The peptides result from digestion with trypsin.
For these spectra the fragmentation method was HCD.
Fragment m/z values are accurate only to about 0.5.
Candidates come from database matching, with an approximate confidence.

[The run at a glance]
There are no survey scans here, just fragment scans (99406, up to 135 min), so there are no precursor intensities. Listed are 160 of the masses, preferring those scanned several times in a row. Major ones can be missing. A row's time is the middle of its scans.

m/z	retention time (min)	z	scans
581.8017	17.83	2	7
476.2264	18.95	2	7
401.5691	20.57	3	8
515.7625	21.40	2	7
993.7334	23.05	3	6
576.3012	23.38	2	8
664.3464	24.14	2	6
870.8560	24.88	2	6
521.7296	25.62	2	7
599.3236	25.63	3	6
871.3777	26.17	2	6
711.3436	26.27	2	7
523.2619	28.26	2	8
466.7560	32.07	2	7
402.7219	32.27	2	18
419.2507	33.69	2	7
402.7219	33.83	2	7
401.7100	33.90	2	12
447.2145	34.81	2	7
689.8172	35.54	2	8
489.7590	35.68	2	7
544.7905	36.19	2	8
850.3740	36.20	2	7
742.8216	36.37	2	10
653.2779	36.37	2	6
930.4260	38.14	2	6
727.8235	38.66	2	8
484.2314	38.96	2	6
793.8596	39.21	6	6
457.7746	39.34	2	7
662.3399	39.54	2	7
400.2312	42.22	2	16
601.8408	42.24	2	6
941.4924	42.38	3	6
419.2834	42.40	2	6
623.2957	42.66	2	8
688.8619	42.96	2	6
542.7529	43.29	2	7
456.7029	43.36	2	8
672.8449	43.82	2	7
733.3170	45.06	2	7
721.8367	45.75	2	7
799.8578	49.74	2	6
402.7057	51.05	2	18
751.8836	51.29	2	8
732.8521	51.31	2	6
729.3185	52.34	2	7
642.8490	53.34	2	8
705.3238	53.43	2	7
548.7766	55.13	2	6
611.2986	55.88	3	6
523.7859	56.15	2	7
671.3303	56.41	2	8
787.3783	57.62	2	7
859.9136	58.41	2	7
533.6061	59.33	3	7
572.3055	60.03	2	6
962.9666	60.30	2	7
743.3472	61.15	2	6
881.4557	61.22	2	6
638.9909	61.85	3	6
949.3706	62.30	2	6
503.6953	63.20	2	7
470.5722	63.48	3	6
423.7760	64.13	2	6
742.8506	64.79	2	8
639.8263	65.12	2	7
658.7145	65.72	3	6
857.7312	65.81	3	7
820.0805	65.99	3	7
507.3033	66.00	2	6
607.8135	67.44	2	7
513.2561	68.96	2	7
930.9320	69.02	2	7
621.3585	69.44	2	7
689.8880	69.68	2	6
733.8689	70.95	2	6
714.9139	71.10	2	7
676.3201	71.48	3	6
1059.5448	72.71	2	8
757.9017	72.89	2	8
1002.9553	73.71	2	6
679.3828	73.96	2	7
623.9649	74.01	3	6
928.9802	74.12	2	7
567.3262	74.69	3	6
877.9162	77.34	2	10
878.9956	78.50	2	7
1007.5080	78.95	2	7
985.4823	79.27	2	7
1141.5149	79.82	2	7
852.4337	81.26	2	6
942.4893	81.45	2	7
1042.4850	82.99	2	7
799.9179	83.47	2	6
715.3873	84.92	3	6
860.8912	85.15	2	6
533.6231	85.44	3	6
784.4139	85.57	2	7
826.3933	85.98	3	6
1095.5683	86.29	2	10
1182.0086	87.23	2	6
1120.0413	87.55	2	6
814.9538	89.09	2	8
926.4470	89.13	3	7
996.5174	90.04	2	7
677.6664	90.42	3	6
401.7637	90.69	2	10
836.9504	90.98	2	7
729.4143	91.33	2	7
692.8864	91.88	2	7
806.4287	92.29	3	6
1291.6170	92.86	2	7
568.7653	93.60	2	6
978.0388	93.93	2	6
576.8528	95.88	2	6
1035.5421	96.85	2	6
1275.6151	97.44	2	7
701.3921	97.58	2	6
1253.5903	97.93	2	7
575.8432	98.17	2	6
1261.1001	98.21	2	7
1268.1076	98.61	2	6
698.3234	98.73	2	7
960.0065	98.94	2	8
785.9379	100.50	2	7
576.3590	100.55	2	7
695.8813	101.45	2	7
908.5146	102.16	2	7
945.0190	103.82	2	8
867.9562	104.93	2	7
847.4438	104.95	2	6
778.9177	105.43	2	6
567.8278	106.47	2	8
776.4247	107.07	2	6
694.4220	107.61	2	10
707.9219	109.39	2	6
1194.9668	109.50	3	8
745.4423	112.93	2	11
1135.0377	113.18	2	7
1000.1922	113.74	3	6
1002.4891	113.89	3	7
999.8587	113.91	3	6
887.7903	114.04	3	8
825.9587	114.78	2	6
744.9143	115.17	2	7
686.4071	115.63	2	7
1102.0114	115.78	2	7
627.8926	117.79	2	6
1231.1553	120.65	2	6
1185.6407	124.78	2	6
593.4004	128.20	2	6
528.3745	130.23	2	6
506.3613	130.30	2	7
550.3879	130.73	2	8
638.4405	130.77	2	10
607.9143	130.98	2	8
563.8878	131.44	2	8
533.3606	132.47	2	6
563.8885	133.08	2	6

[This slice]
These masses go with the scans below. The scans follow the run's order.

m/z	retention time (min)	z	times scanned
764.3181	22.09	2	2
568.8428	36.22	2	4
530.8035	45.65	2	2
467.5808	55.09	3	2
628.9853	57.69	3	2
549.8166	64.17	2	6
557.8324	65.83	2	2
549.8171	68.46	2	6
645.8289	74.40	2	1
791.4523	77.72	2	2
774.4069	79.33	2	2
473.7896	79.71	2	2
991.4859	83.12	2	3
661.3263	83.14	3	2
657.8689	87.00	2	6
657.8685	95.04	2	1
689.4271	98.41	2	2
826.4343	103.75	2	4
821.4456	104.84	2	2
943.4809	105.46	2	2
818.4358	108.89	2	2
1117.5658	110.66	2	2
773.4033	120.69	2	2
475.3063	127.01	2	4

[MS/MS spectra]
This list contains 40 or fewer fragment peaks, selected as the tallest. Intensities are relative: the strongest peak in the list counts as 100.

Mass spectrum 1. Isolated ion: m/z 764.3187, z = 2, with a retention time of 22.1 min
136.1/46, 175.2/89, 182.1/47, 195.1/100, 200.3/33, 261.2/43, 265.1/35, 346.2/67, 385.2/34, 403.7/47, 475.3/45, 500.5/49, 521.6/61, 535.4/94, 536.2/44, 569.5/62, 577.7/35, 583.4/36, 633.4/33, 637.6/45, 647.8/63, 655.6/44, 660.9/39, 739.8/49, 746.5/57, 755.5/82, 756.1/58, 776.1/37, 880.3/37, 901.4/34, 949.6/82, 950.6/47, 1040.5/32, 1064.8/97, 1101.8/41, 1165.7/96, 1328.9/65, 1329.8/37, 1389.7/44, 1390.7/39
Matched peaks:
  136.1 immonium Y
  175.2 y1
  200.3 b2
  535.4 y5
  536.2 y5 isotope
  583.4 y11++
  633.4 b6-NH3 or y6-NH3
  755.5 precursor-H2O++
  949.6 y9
  950.6 y9 isotope
  1064.8 y10
  1165.7 y11
  1328.9 y12
  1329.8 y12 isotope
Sequences that fit: {"QAYTDANNDGTSDR": "good, 90%"}

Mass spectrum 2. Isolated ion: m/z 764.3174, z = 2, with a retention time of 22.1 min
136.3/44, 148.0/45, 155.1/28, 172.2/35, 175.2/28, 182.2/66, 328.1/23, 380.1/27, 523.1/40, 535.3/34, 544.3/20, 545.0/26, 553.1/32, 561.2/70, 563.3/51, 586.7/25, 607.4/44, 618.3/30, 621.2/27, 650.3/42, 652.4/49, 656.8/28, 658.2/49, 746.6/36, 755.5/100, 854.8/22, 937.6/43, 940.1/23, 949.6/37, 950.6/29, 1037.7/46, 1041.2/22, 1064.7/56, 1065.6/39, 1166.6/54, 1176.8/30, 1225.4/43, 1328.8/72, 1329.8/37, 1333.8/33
The same precursor as scan 1 and at about the same time. The peaks in common include scan 1's y1, y5, y9, y10 and y12.
Matched peaks:
  136.3 immonium Y
  172.2 a2
  175.2 y1
  182.2 b2-H2O
  535.3 y5
  650.3 y6 or b6
  755.5 precursor-H2O++
  949.6 y9
  1064.7 y10
  1065.6 y10 isotope
  1328.8 y12
  1329.8 y12 isotope
Sequences that fit: {"QAYTDANNDGTSDR": "good, 90%"}

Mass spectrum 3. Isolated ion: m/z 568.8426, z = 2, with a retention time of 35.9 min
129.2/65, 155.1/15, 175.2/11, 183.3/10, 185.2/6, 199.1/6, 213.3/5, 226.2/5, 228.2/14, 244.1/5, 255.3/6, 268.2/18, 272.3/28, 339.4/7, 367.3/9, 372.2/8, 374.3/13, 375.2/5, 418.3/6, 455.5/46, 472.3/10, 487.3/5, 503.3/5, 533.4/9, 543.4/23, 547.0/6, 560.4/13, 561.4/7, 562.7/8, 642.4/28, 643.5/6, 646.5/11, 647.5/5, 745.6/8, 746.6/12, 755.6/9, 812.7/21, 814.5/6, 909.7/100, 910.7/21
Matched peaks:
  175.2 y1
  228.2 b2
  255.3 y2-NH3
  272.3 y2
  455.5 y9++
  472.3 y4
  543.4 y5
  642.4 y6
  643.5 y6 isotope
  755.6 y7
  812.7 y8
  909.7 y9
  910.7 y9 isotope
Sequences that fit: {"KVPGIVAAEPR": "firm, 99%"}

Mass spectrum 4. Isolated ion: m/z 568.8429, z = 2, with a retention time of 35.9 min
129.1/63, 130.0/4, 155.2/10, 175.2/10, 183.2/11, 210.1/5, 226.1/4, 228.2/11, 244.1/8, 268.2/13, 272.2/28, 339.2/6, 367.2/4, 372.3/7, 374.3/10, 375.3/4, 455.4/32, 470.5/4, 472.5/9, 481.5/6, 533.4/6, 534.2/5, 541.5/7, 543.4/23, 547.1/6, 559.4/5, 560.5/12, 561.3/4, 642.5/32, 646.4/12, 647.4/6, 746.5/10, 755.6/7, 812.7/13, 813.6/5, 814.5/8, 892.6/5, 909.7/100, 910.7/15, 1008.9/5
Same precursor as scan 3 and at about the same time. The peaks in common include scan 3's y2, y4, y5, y6, y7, y8, y9 and y9++.
Matched peaks:
  175.2 y1
  210.1 b2-H2O
  228.2 b2
  272.2 y2
  455.4 y9++
  472.5 y4
  543.4 y5
  642.5 y6
  755.6 y7
  812.7 y8
  813.6 y8 isotope
  892.6 y9-NH3
  909.7 y9
  910.7 y9 isotope
  1008.9 y10
Sequences that fit: {"KVPGIVAAEPR": "firm, 99%"}

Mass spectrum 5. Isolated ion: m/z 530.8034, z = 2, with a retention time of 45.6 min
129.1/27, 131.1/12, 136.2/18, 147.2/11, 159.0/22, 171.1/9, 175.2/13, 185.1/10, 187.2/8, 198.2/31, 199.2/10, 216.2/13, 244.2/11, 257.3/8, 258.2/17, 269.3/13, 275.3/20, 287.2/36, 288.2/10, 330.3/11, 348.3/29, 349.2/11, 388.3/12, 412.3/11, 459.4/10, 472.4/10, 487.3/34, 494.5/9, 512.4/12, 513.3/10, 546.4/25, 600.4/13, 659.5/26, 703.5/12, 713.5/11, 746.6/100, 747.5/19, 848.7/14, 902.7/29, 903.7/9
Matched peaks:
  129.1 y1-H2O
  131.1 a2
  147.2 y1
  159.0 b2
  198.2 b3-H2O
  216.2 b3
  257.3 y2-H2O
  258.2 y2-NH3
  275.3 y2
  287.2 a4
  330.3 y6++
  388.3 y3
  459.4 y4
  487.3 a6
  546.4 y5
  659.5 y6
  746.6 y7
  747.5 y7 isotope
  902.7 y9
  903.7 y9 isotope
Sequences that fit: {"ASGVSLSAIQK": "firm, 99%"}

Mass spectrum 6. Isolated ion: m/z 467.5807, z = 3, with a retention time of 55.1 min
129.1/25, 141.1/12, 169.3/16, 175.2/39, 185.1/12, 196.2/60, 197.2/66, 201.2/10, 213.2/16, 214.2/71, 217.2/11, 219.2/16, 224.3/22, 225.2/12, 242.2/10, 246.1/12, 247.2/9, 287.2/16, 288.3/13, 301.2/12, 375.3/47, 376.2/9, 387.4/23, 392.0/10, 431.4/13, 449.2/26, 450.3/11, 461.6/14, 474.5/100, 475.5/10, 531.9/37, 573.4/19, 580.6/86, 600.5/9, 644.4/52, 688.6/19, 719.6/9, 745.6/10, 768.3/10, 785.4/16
Matched peaks:
  175.2 y1
  214.2 a2
  224.3 b2-H2O
  242.2 b2
  375.3 y3
  376.2 y3 isotope
  387.4 y10+++
  474.5 y8++
  531.9 y9++
  580.6 y10++
  644.4 y6
Sequences that fit: {"QLPDFRPGDTVR": "firm, 99%"}

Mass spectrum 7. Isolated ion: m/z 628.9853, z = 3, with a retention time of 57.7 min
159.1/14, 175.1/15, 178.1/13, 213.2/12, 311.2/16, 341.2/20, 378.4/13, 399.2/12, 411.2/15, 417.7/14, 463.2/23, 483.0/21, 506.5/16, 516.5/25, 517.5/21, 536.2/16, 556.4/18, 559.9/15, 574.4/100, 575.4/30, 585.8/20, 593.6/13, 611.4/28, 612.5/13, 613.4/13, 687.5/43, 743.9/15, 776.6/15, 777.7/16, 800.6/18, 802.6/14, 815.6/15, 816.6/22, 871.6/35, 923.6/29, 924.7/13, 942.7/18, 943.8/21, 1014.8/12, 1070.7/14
Matched peaks:
  517.5 y4
  536.2 b10++
  556.4 b5 or y5-H2O
  574.4 y5
  575.4 y5 isotope
  687.5 y6
  777.7 y14-H2O++
  800.6 b7
  815.6 y7
  871.6 b8
  942.7 b9
  943.8 y8
  1014.8 y9
  1070.7 b10
Sequences that fit: {"KQGEIDEAAQQLGENVR": "firm, 99%"}

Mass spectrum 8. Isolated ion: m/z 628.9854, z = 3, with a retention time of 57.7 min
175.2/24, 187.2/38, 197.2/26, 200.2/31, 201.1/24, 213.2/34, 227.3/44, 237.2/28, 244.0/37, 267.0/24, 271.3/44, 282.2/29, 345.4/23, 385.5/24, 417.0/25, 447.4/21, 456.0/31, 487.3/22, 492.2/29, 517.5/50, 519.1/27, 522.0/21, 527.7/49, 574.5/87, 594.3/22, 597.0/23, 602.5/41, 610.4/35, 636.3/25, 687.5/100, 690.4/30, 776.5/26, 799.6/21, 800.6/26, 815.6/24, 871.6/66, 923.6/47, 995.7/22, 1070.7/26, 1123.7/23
Same precursor as scan 7 and at about the same time. Recurring here: scan 7's b7, b8, b10, y4, y5, y6 and y7.
Matched peaks:
  175.2 y1
  517.5 y4
  574.5 y5
  687.5 y6
  800.6 b7
  815.6 y7
  871.6 b8
  1070.7 b10
Sequences that fit: {"KQGEIDEAAQQLGENVR": "good, 90%"}

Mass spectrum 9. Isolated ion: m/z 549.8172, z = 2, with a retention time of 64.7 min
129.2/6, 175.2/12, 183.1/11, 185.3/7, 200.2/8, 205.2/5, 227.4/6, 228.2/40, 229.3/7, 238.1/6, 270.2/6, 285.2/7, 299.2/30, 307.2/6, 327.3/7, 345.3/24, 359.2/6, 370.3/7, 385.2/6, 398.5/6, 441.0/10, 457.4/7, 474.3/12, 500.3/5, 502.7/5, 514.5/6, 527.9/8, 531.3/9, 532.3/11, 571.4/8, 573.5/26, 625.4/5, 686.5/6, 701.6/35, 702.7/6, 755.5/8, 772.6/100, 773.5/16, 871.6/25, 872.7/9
Matched peaks:
  175.2 y1
  200.2 a3
  228.2 b3
  299.2 a4
  345.3 y3
  370.3 a5
  398.5 b5
  474.3 y4
  573.5 y5
  625.4 b7
  701.6 y6
  702.7 y6 isotope
  755.5 y7-NH3
  772.6 y7
  773.5 y7 isotope
  871.6 y8
  872.7 y8 isotope
Sequences that fit: {"GGLVAQVEGIR": "firm, 99%"}

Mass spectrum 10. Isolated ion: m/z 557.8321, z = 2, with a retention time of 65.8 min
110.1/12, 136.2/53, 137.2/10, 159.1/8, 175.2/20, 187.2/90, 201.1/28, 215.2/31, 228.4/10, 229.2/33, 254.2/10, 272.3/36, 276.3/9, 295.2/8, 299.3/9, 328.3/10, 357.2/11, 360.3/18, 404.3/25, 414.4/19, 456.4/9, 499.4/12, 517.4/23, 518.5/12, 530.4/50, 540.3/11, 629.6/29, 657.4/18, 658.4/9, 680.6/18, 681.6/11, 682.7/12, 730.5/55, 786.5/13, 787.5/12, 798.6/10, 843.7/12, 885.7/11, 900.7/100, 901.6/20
Matched peaks:
  175.2 y1
  187.2 a2
  215.2 b2
  254.2 b3-H2O
  272.3 b3
  360.3 y3
  456.4 y4-NH3
  530.4 y5
  629.6 y6
  730.5 y7
  798.6 a9
  843.7 y8
  900.7 y9
  901.6 y9 isotope
Sequences that fit: {"TLGLTVGLANR": "firm, 99%"}

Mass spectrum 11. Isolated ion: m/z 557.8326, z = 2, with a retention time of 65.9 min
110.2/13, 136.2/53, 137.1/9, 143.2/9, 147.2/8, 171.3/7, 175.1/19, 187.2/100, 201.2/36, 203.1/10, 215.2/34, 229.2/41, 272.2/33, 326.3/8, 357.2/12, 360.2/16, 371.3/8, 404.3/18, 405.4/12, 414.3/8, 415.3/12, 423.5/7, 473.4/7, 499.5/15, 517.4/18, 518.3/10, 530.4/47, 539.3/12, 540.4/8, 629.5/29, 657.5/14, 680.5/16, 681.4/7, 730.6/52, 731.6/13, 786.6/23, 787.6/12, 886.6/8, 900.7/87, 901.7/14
The same precursor as scan 10 and at about the same time. Shared peaks include scan 10's b2, b3, y1, y3, y5, y6, y7 and y9.
Matched peaks:
  175.1 y1
  187.2 a2
  215.2 b2
  272.2 b3
  360.2 y3
  473.4 y4
  530.4 y5
  629.5 y6
  730.6 y7
  731.6 y7 isotope
  900.7 y9
  901.7 y9 isotope
Sequences that fit: {"TLGLTVGLANR": "firm, 99%"}

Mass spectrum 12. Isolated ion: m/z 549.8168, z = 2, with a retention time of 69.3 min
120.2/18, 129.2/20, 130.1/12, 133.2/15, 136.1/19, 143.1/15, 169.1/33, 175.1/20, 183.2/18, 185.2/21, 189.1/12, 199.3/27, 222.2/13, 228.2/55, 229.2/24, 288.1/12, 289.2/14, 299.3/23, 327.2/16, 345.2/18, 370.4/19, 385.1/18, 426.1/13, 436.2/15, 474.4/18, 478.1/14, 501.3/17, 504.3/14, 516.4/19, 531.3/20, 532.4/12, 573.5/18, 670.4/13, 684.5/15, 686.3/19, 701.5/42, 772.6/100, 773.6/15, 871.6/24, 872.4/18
The same precursor as scan 9, but 5 min later. Shared peaks include scan 9's b3, y1, y3, y4, y5, y6, y7 and y8.
Matched peaks:
  175.1 y1
  228.2 b3
  288.1 y2
  299.3 a4
  327.2 b4
  345.2 y3
  474.4 y4
  573.5 y5
  684.5 y6-NH3
  701.5 y6
  772.6 y7
  773.6 y7 isotope
  871.6 y8
Sequences that fit: {"GGLVAQVEGIR": "firm, 99%"}

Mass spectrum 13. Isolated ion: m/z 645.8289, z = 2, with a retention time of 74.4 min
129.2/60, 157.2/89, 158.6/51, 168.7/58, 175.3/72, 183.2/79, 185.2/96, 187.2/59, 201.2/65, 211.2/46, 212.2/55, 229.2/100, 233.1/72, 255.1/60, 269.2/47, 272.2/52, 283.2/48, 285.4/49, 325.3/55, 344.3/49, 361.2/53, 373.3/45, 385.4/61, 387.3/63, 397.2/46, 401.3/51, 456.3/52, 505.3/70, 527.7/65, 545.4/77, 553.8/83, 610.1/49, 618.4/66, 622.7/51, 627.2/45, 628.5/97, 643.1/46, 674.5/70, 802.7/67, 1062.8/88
Matched peaks:
  157.2 y1-H2O
  175.3 y1
  201.2 a2
  211.2 b2-H2O
  229.2 b2
  272.2 y2
  385.4 y3
  456.3 y4
  527.7 y5
  674.5 y6
  802.7 y7
  1062.8 y9
Sequences that fit: {"EVMEQFAALPR": "firm, 99%"}

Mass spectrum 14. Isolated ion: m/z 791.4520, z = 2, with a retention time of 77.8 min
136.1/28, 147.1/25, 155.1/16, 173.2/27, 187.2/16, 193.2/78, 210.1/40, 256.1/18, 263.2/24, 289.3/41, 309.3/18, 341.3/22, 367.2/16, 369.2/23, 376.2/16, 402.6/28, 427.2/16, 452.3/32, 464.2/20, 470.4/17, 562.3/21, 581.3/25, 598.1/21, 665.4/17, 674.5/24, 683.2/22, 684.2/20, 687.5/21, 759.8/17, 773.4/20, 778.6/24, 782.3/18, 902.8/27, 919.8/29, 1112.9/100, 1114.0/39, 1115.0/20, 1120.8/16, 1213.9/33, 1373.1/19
Matched peaks:
  256.1 b3
  341.3 a4
  369.2 b4
  470.4 b5
  902.8 y8
  1112.9 y10
  1114.0 y10 isotope
  1213.9 y11
Sequences that fit: {"TPGLTPLILSTGQQR": "good, 90%"}

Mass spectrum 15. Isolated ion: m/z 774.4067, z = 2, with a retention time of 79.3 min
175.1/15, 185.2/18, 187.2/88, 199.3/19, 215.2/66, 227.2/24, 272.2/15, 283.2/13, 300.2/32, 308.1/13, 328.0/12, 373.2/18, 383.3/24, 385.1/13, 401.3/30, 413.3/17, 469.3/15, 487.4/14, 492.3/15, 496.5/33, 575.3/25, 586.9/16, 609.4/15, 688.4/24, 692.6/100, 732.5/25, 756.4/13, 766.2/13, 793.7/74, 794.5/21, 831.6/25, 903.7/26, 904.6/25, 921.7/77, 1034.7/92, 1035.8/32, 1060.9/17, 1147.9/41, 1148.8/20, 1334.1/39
Matched peaks:
  175.1 y1
  187.2 a2
  215.2 b2
  272.2 b3
  383.3 b4-H2O
  401.3 b4
  496.5 b5-H2O
  609.4 b6-H2O
  692.6 y6
  793.7 y7
  794.5 y7 isotope
  903.7 y8-H2O
  921.7 y8
  1034.7 y9
  1035.8 y9 isotope
  1147.9 y10
  1148.8 y10 isotope
  1334.1 y12
Sequences that fit: {"TLGELLQTPEYAGR": "firm, 99%"}

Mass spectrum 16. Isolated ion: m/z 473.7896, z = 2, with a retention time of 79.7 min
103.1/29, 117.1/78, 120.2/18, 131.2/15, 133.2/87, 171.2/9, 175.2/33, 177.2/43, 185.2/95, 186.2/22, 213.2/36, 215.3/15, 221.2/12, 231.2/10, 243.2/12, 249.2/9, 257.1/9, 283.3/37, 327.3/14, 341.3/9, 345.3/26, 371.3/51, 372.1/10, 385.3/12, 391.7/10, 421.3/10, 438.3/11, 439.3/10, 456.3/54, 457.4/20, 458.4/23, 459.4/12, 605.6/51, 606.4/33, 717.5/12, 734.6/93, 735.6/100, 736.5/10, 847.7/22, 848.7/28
Matched peaks:
  120.2 immonium F
  175.2 y1
  185.2 a2
  213.2 b2
  327.3 y3-H2O
  345.3 y3
  458.4 y4
  605.6 y5
  717.5 y6-NH3
  734.6 y6
  847.7 y7
Sequences that fit: {"VLEFLAVR": "firm, 99%"}

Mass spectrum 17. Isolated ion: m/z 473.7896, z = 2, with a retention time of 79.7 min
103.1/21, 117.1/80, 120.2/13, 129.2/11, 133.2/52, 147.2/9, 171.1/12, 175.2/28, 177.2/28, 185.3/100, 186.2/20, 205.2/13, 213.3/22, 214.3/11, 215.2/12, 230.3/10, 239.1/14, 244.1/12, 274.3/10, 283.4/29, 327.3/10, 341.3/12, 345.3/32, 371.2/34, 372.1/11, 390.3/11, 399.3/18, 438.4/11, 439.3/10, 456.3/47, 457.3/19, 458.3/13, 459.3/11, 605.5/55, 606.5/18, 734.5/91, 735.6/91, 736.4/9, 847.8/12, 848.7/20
The same precursor as scan 16 and at about the same time. The peaks in common include scan 16's b2, y1, y3, y5, y6 and y7.
Matched peaks:
  120.2 immonium F
  175.2 y1
  185.3 a2
  213.3 b2
  274.3 y2
  327.3 y3-H2O
  345.3 y3
  605.5 y5
  606.5 y5 isotope
  734.5 y6
  847.8 y7
Sequences that fit: {"VLEFLAVR": "firm, 99%"}

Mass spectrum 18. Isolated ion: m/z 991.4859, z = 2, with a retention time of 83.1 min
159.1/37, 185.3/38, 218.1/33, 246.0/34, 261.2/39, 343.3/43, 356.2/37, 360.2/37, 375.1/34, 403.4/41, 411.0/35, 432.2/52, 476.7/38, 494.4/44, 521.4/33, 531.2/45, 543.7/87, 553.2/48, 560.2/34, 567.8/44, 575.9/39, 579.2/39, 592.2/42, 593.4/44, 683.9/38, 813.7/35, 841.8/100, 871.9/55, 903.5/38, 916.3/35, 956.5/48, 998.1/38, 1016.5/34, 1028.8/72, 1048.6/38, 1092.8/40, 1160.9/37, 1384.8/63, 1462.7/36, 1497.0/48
Matched peaks:
  185.3 b2
  218.1 y2
  841.8 b7
  1028.8 y10
  1384.8 y13
Sequences that fit: {"AIYHLDQLYGFGGEAEAK": "good, 90%"}

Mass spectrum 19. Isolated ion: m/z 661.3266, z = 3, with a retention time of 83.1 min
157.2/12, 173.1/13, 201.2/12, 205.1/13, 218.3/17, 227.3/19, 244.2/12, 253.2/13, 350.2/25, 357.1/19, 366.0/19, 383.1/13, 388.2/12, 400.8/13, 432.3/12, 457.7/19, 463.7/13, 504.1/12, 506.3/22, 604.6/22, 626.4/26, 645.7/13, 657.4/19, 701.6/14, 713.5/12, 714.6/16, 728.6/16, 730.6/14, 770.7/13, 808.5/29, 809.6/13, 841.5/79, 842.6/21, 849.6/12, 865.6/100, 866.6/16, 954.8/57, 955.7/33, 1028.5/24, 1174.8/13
The same neutral mass as scan 18, in a different charge state and at about the same time. Recurring here: that scan's b7, y2 and y10.
Matched peaks:
  157.2 a2
  218.3 y2
  626.4 y12-H2O++
  713.5 b6
  808.5 y8
  809.6 y8 isotope
  841.5 b7
  842.6 b7 isotope
  865.6 y9
  866.6 y9 isotope
  954.8 b8
  955.7 b8 isotope
  1028.5 y10
  1174.8 b10
Sequences that fit: {"AIYHLDQLYGFGGEAEAK": "good, 90%"}

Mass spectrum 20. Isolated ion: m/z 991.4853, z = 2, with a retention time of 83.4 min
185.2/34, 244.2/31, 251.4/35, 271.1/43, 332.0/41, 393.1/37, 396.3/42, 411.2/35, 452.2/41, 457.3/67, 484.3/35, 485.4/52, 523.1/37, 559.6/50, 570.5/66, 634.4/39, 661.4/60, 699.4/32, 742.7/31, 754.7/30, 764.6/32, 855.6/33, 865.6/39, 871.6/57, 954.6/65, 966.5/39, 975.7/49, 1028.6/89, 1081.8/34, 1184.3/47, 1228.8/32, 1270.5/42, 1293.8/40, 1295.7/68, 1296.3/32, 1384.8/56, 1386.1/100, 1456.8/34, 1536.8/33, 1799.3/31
The same precursor as scan 18 and at about the same time. The peaks in common include that scan's b2, y10 and y13.
Matched peaks:
  185.2 b2
  485.4 b4
  559.6 b9++
  661.4 y7
  865.6 y9
  954.6 b8
  1028.6 y10
  1384.8 y13
Sequences that fit: {"AIYHLDQLYGFGGEAEAK": "good, 90%"}

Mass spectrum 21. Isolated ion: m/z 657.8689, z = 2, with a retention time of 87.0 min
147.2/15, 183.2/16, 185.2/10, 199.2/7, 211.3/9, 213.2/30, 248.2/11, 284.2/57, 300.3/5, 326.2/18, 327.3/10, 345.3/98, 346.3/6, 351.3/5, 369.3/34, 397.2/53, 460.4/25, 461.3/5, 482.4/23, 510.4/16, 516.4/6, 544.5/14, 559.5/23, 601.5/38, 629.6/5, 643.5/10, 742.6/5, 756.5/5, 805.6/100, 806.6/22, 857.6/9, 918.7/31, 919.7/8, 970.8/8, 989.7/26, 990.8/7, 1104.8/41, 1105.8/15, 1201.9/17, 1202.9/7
Matched peaks:
  147.2 y1
  183.2 a2
  211.3 b2
  248.2 y2
  326.2 b3
  345.3 y3
  369.3 a4
  397.2 b4
  460.4 y4
  461.3 y4 isotope
  482.4 a5
  510.4 b5
  559.5 y5
  601.5 y11++
  629.6 a6
  756.5 b7
  805.6 y7
  806.6 y7 isotope
  918.7 y8
  919.7 y8 isotope
  970.8 b9
  989.7 y9
  990.8 y9 isotope
  1104.8 y10
  1105.8 y10 isotope
  1201.9 y11
  1202.9 y11 isotope
Sequences that fit: {"LPDAIFVVDPTK": "firm, 99%"}

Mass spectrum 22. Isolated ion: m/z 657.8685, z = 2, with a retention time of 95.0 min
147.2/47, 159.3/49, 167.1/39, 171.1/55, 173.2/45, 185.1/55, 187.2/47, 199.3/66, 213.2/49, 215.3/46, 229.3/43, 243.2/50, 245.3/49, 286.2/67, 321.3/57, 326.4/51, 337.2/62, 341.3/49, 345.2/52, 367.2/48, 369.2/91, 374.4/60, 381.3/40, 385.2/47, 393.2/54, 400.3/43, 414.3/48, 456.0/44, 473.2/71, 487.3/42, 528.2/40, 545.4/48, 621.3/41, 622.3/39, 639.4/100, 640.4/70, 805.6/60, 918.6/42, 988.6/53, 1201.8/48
Same precursor as scan 21, but 8 min later. The peaks in common include scan 21's b3, y1, y3, y7, y8 and y11.
Matched peaks:
  147.2 y1
  326.4 b3
  345.2 y3
  805.6 y7
  918.6 y8
  1201.8 y11
Sequences that fit: {"LPDAIFVVDPTK": "firm, 99%"}

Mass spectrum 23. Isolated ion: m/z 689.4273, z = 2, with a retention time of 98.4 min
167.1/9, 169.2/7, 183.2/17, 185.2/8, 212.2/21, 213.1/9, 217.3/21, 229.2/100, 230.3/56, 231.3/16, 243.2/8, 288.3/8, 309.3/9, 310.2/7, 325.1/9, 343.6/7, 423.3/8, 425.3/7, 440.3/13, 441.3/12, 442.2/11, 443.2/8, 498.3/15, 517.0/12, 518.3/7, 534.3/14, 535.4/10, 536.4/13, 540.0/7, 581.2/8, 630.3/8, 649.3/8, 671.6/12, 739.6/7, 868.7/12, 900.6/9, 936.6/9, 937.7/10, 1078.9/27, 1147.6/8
Matched peaks:
  183.2 b2-H2O
  288.3 y2
  498.3 y4
  540.0 y9++
  868.7 y7
  1078.9 y9
Sequences that fit: {"LSVPIEQLPILR": "good, 90%"}

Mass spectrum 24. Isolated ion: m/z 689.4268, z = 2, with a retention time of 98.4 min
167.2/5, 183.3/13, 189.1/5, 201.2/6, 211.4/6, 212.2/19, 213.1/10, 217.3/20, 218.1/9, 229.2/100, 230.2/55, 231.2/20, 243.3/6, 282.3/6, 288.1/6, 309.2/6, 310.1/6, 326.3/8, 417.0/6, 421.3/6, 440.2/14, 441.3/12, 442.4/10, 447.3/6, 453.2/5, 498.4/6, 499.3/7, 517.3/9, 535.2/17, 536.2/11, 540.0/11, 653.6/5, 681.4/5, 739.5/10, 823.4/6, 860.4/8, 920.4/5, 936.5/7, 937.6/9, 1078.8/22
The same precursor as scan 23 and at about the same time. Shared peaks include that scan's y2, y4, y9 and y9++.
Matched peaks:
  183.3 b2-H2O
  201.2 b2
  282.3 b3-H2O
  288.1 y2
  498.4 y4
  540.0 y9++
  739.5 y6
  1078.8 y9
Sequences that fit: {"LSVPIEQLPILR": "good, 90%"}

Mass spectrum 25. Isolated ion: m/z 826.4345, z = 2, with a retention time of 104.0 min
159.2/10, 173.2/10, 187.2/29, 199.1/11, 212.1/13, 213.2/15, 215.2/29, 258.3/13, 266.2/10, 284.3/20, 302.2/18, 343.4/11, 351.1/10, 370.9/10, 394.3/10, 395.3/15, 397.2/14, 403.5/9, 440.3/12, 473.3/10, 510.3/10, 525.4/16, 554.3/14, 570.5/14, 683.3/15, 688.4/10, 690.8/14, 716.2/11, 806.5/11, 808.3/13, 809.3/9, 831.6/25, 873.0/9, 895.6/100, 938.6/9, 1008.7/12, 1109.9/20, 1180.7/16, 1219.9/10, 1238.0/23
Matched peaks:
  187.2 a2
  215.2 b2
  258.3 y2-H2O
  284.3 b3-H2O
  302.2 b3
  397.2 b4-H2O
  525.4 b6-H2O
  570.5 y4
  683.3 y5
  895.6 y7
  1008.7 y8
  1109.9 y9
  1180.7 y10
Sequences that fit: {"TLSIGATIPDIFM[Oxidation]EK": "firm, 99%"}

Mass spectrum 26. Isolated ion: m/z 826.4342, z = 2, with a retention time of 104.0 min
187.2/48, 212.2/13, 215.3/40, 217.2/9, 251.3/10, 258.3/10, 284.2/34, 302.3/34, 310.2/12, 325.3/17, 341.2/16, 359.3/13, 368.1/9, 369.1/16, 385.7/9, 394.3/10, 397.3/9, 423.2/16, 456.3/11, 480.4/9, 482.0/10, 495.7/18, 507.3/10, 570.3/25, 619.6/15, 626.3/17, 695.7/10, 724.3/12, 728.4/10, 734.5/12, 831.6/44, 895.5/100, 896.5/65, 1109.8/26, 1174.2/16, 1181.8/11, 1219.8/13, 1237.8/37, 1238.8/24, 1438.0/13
The same precursor as scan 25 and at about the same time. Recurring here: scan 25's b2, b3, y4, y7 and y9.
Matched peaks:
  187.2 a2
  215.3 b2
  258.3 y2-H2O
  284.2 b3-H2O
  302.3 b3
  397.3 b4-H2O
  423.2 y3
  570.3 y4
  619.6 y11++
  895.5 y7
  896.5 y7 isotope
  1109.8 y9
  1237.8 y11
  1238.8 y11 isotope
  1438.0 y13
Sequences that fit: {"TLSIGATIPDIFM[Oxidation]EK": "firm, 99%"}

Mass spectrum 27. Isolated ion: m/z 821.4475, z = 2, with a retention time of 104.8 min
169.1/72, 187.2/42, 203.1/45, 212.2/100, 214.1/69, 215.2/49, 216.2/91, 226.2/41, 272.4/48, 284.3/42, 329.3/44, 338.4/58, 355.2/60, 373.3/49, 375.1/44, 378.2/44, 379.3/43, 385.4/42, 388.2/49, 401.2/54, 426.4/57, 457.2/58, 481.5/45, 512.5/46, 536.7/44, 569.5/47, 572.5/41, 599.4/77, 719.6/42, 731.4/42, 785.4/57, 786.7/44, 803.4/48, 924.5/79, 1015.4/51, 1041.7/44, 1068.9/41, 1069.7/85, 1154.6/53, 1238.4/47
Matched peaks:
  355.2 y3-H2O
  373.3 y3
  1154.6 y10
Sequences that fit: {"LYPNVDFYSGIILK": "speculative, 25%"}

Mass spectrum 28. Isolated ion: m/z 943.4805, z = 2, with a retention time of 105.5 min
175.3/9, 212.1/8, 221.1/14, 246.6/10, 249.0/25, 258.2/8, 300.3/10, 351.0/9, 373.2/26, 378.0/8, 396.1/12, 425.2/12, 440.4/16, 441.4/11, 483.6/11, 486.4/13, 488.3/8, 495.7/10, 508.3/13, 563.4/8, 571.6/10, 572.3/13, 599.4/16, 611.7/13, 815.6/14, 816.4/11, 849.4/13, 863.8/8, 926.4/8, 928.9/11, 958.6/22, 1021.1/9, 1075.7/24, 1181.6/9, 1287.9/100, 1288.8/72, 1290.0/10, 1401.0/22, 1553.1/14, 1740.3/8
Matched peaks:
  175.3 y1
  300.3 b3
  486.4 b5
  488.3 y4
  571.6 a6 or y5-H2O
  599.4 b6
  815.6 y7
  928.9 y8
  958.6 b9
  1075.7 y9
  1287.9 y11
  1288.8 y11 isotope
  1401.0 y12
Sequences that fit: {"LDAGELPDFLPETAEIR": "firm, 99%"}

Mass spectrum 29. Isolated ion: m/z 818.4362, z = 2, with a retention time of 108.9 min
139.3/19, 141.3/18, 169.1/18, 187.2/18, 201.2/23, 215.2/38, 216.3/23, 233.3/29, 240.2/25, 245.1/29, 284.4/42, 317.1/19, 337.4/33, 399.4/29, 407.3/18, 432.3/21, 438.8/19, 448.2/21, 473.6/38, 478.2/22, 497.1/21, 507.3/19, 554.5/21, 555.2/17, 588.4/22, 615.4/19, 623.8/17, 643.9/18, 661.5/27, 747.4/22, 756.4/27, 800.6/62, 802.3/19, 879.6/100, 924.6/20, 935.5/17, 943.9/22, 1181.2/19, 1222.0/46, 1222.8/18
Relative to scan 26, this peptide measures about 16.00 Da lighter. Recurring here: that scan's b2. Shifted by that mass: scan 26's y3 to 407.3, y4 to 554.5, y7 to 879.6, y11 to 1222.0.
Matched peaks:
  187.2 a2
  215.2 b2
  284.4 b3-H2O
  407.3 y3
  497.1 y8++
  554.5 y4
  879.6 y7
  1222.0 y11
  1222.8 y11 isotope
Sequences that fit: {"TLSIGATIPDIFMEK": "good, 90%"}

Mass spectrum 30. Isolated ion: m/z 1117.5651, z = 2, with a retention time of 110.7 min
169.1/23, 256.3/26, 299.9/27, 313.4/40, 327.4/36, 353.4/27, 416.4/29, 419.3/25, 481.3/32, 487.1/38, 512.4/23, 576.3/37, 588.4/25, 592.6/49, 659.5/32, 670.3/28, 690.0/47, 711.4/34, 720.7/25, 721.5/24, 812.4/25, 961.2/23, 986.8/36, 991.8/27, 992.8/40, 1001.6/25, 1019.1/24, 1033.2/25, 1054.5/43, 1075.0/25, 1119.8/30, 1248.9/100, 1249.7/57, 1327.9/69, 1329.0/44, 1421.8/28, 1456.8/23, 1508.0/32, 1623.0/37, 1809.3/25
Matched peaks:
  256.3 b3
  327.4 b4
  592.6 y5
  711.4 y14++
  720.7 y6
  812.4 y16++
  986.8 b10
  991.8 y9
  1119.8 y11
  1248.9 y12
  1249.7 y12 isotope
  1508.0 y15
  1623.0 y16
  1809.3 y17
Sequences that fit: {"ALAAVWDSTAEGAASLQQAFAR": "firm, 99%"}

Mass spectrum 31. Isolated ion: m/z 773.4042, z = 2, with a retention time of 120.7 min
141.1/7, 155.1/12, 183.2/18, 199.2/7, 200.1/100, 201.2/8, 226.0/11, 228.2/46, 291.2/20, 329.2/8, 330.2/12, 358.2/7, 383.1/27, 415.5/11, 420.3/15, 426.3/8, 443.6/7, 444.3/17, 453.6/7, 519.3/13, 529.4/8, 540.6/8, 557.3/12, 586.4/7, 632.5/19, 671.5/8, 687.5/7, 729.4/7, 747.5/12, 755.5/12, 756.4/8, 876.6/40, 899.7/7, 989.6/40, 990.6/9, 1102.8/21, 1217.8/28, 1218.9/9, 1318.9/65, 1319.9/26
Matched peaks:
  200.1 a2
  228.2 b2
  291.2 y3
  329.2 b3
  420.3 y4
  426.3 b4-H2O
  444.3 b4
  519.3 y5
  529.4 a5
  540.6 b5-NH3
  557.3 b5
  632.5 y6
  729.4 y7-H2O
  747.5 y7
  876.6 y8
  989.6 y9
  990.6 y9 isotope
  1102.8 y10
  1217.8 y11
  1218.9 y11 isotope
  1318.9 y12
  1319.9 y12 isotope
Sequences that fit: {"NITDLLEDLVESGK": "firm, 99%"}

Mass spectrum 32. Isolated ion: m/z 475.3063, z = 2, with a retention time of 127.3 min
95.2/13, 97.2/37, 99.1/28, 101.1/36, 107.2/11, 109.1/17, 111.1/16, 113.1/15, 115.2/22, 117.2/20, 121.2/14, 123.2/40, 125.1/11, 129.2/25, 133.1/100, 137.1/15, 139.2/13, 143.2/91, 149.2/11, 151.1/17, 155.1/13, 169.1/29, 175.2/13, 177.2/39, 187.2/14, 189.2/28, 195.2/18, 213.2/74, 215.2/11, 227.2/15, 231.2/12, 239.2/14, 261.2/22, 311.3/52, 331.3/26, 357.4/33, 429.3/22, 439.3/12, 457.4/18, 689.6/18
Matched peaks:
  175.2 y1
  227.2 b2
  331.3 y2
Sequences that fit: {"LLAAHLRR": "speculative, 30%"}

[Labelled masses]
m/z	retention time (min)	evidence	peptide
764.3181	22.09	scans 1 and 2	QAYTDANNDGTSDR
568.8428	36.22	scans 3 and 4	KVPGIVAAEPR
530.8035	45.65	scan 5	ASGVSLSAIQK
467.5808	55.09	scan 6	QLPDFRPGDTVR
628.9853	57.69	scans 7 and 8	KQGEIDEAAQQLGENVR
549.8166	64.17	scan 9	GGLVAQVEGIR
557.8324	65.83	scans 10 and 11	TLGLTVGLANR
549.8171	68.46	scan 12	GGLVAQVEGIR
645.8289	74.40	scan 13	EVMEQFAALPR
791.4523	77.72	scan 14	TPGLTPLILSTGQQR
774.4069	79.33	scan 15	TLGELLQTPEYAGR
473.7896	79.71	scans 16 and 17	VLEFLAVR
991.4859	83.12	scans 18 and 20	AIYHLDQLYGFGGEAEAK
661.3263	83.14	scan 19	AIYHLDQLYGFGGEAEAK
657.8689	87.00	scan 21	LPDAIFVVDPTK
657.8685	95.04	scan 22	LPDAIFVVDPTK
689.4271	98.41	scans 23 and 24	LSVPIEQLPILR
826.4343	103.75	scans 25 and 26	TLSIGATIPDIFM[Oxidation]EK
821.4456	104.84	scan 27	LYPNVDFYSGIILK (only a guess)
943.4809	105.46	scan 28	LDAGELPDFLPETAEIR
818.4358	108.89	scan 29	TLSIGATIPDIFMEK
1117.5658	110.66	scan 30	ALAAVWDSTAEGAASLQQAFAR
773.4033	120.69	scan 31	NITDLLEDLVESGK
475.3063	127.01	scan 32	LLAAHLRR (only a guess)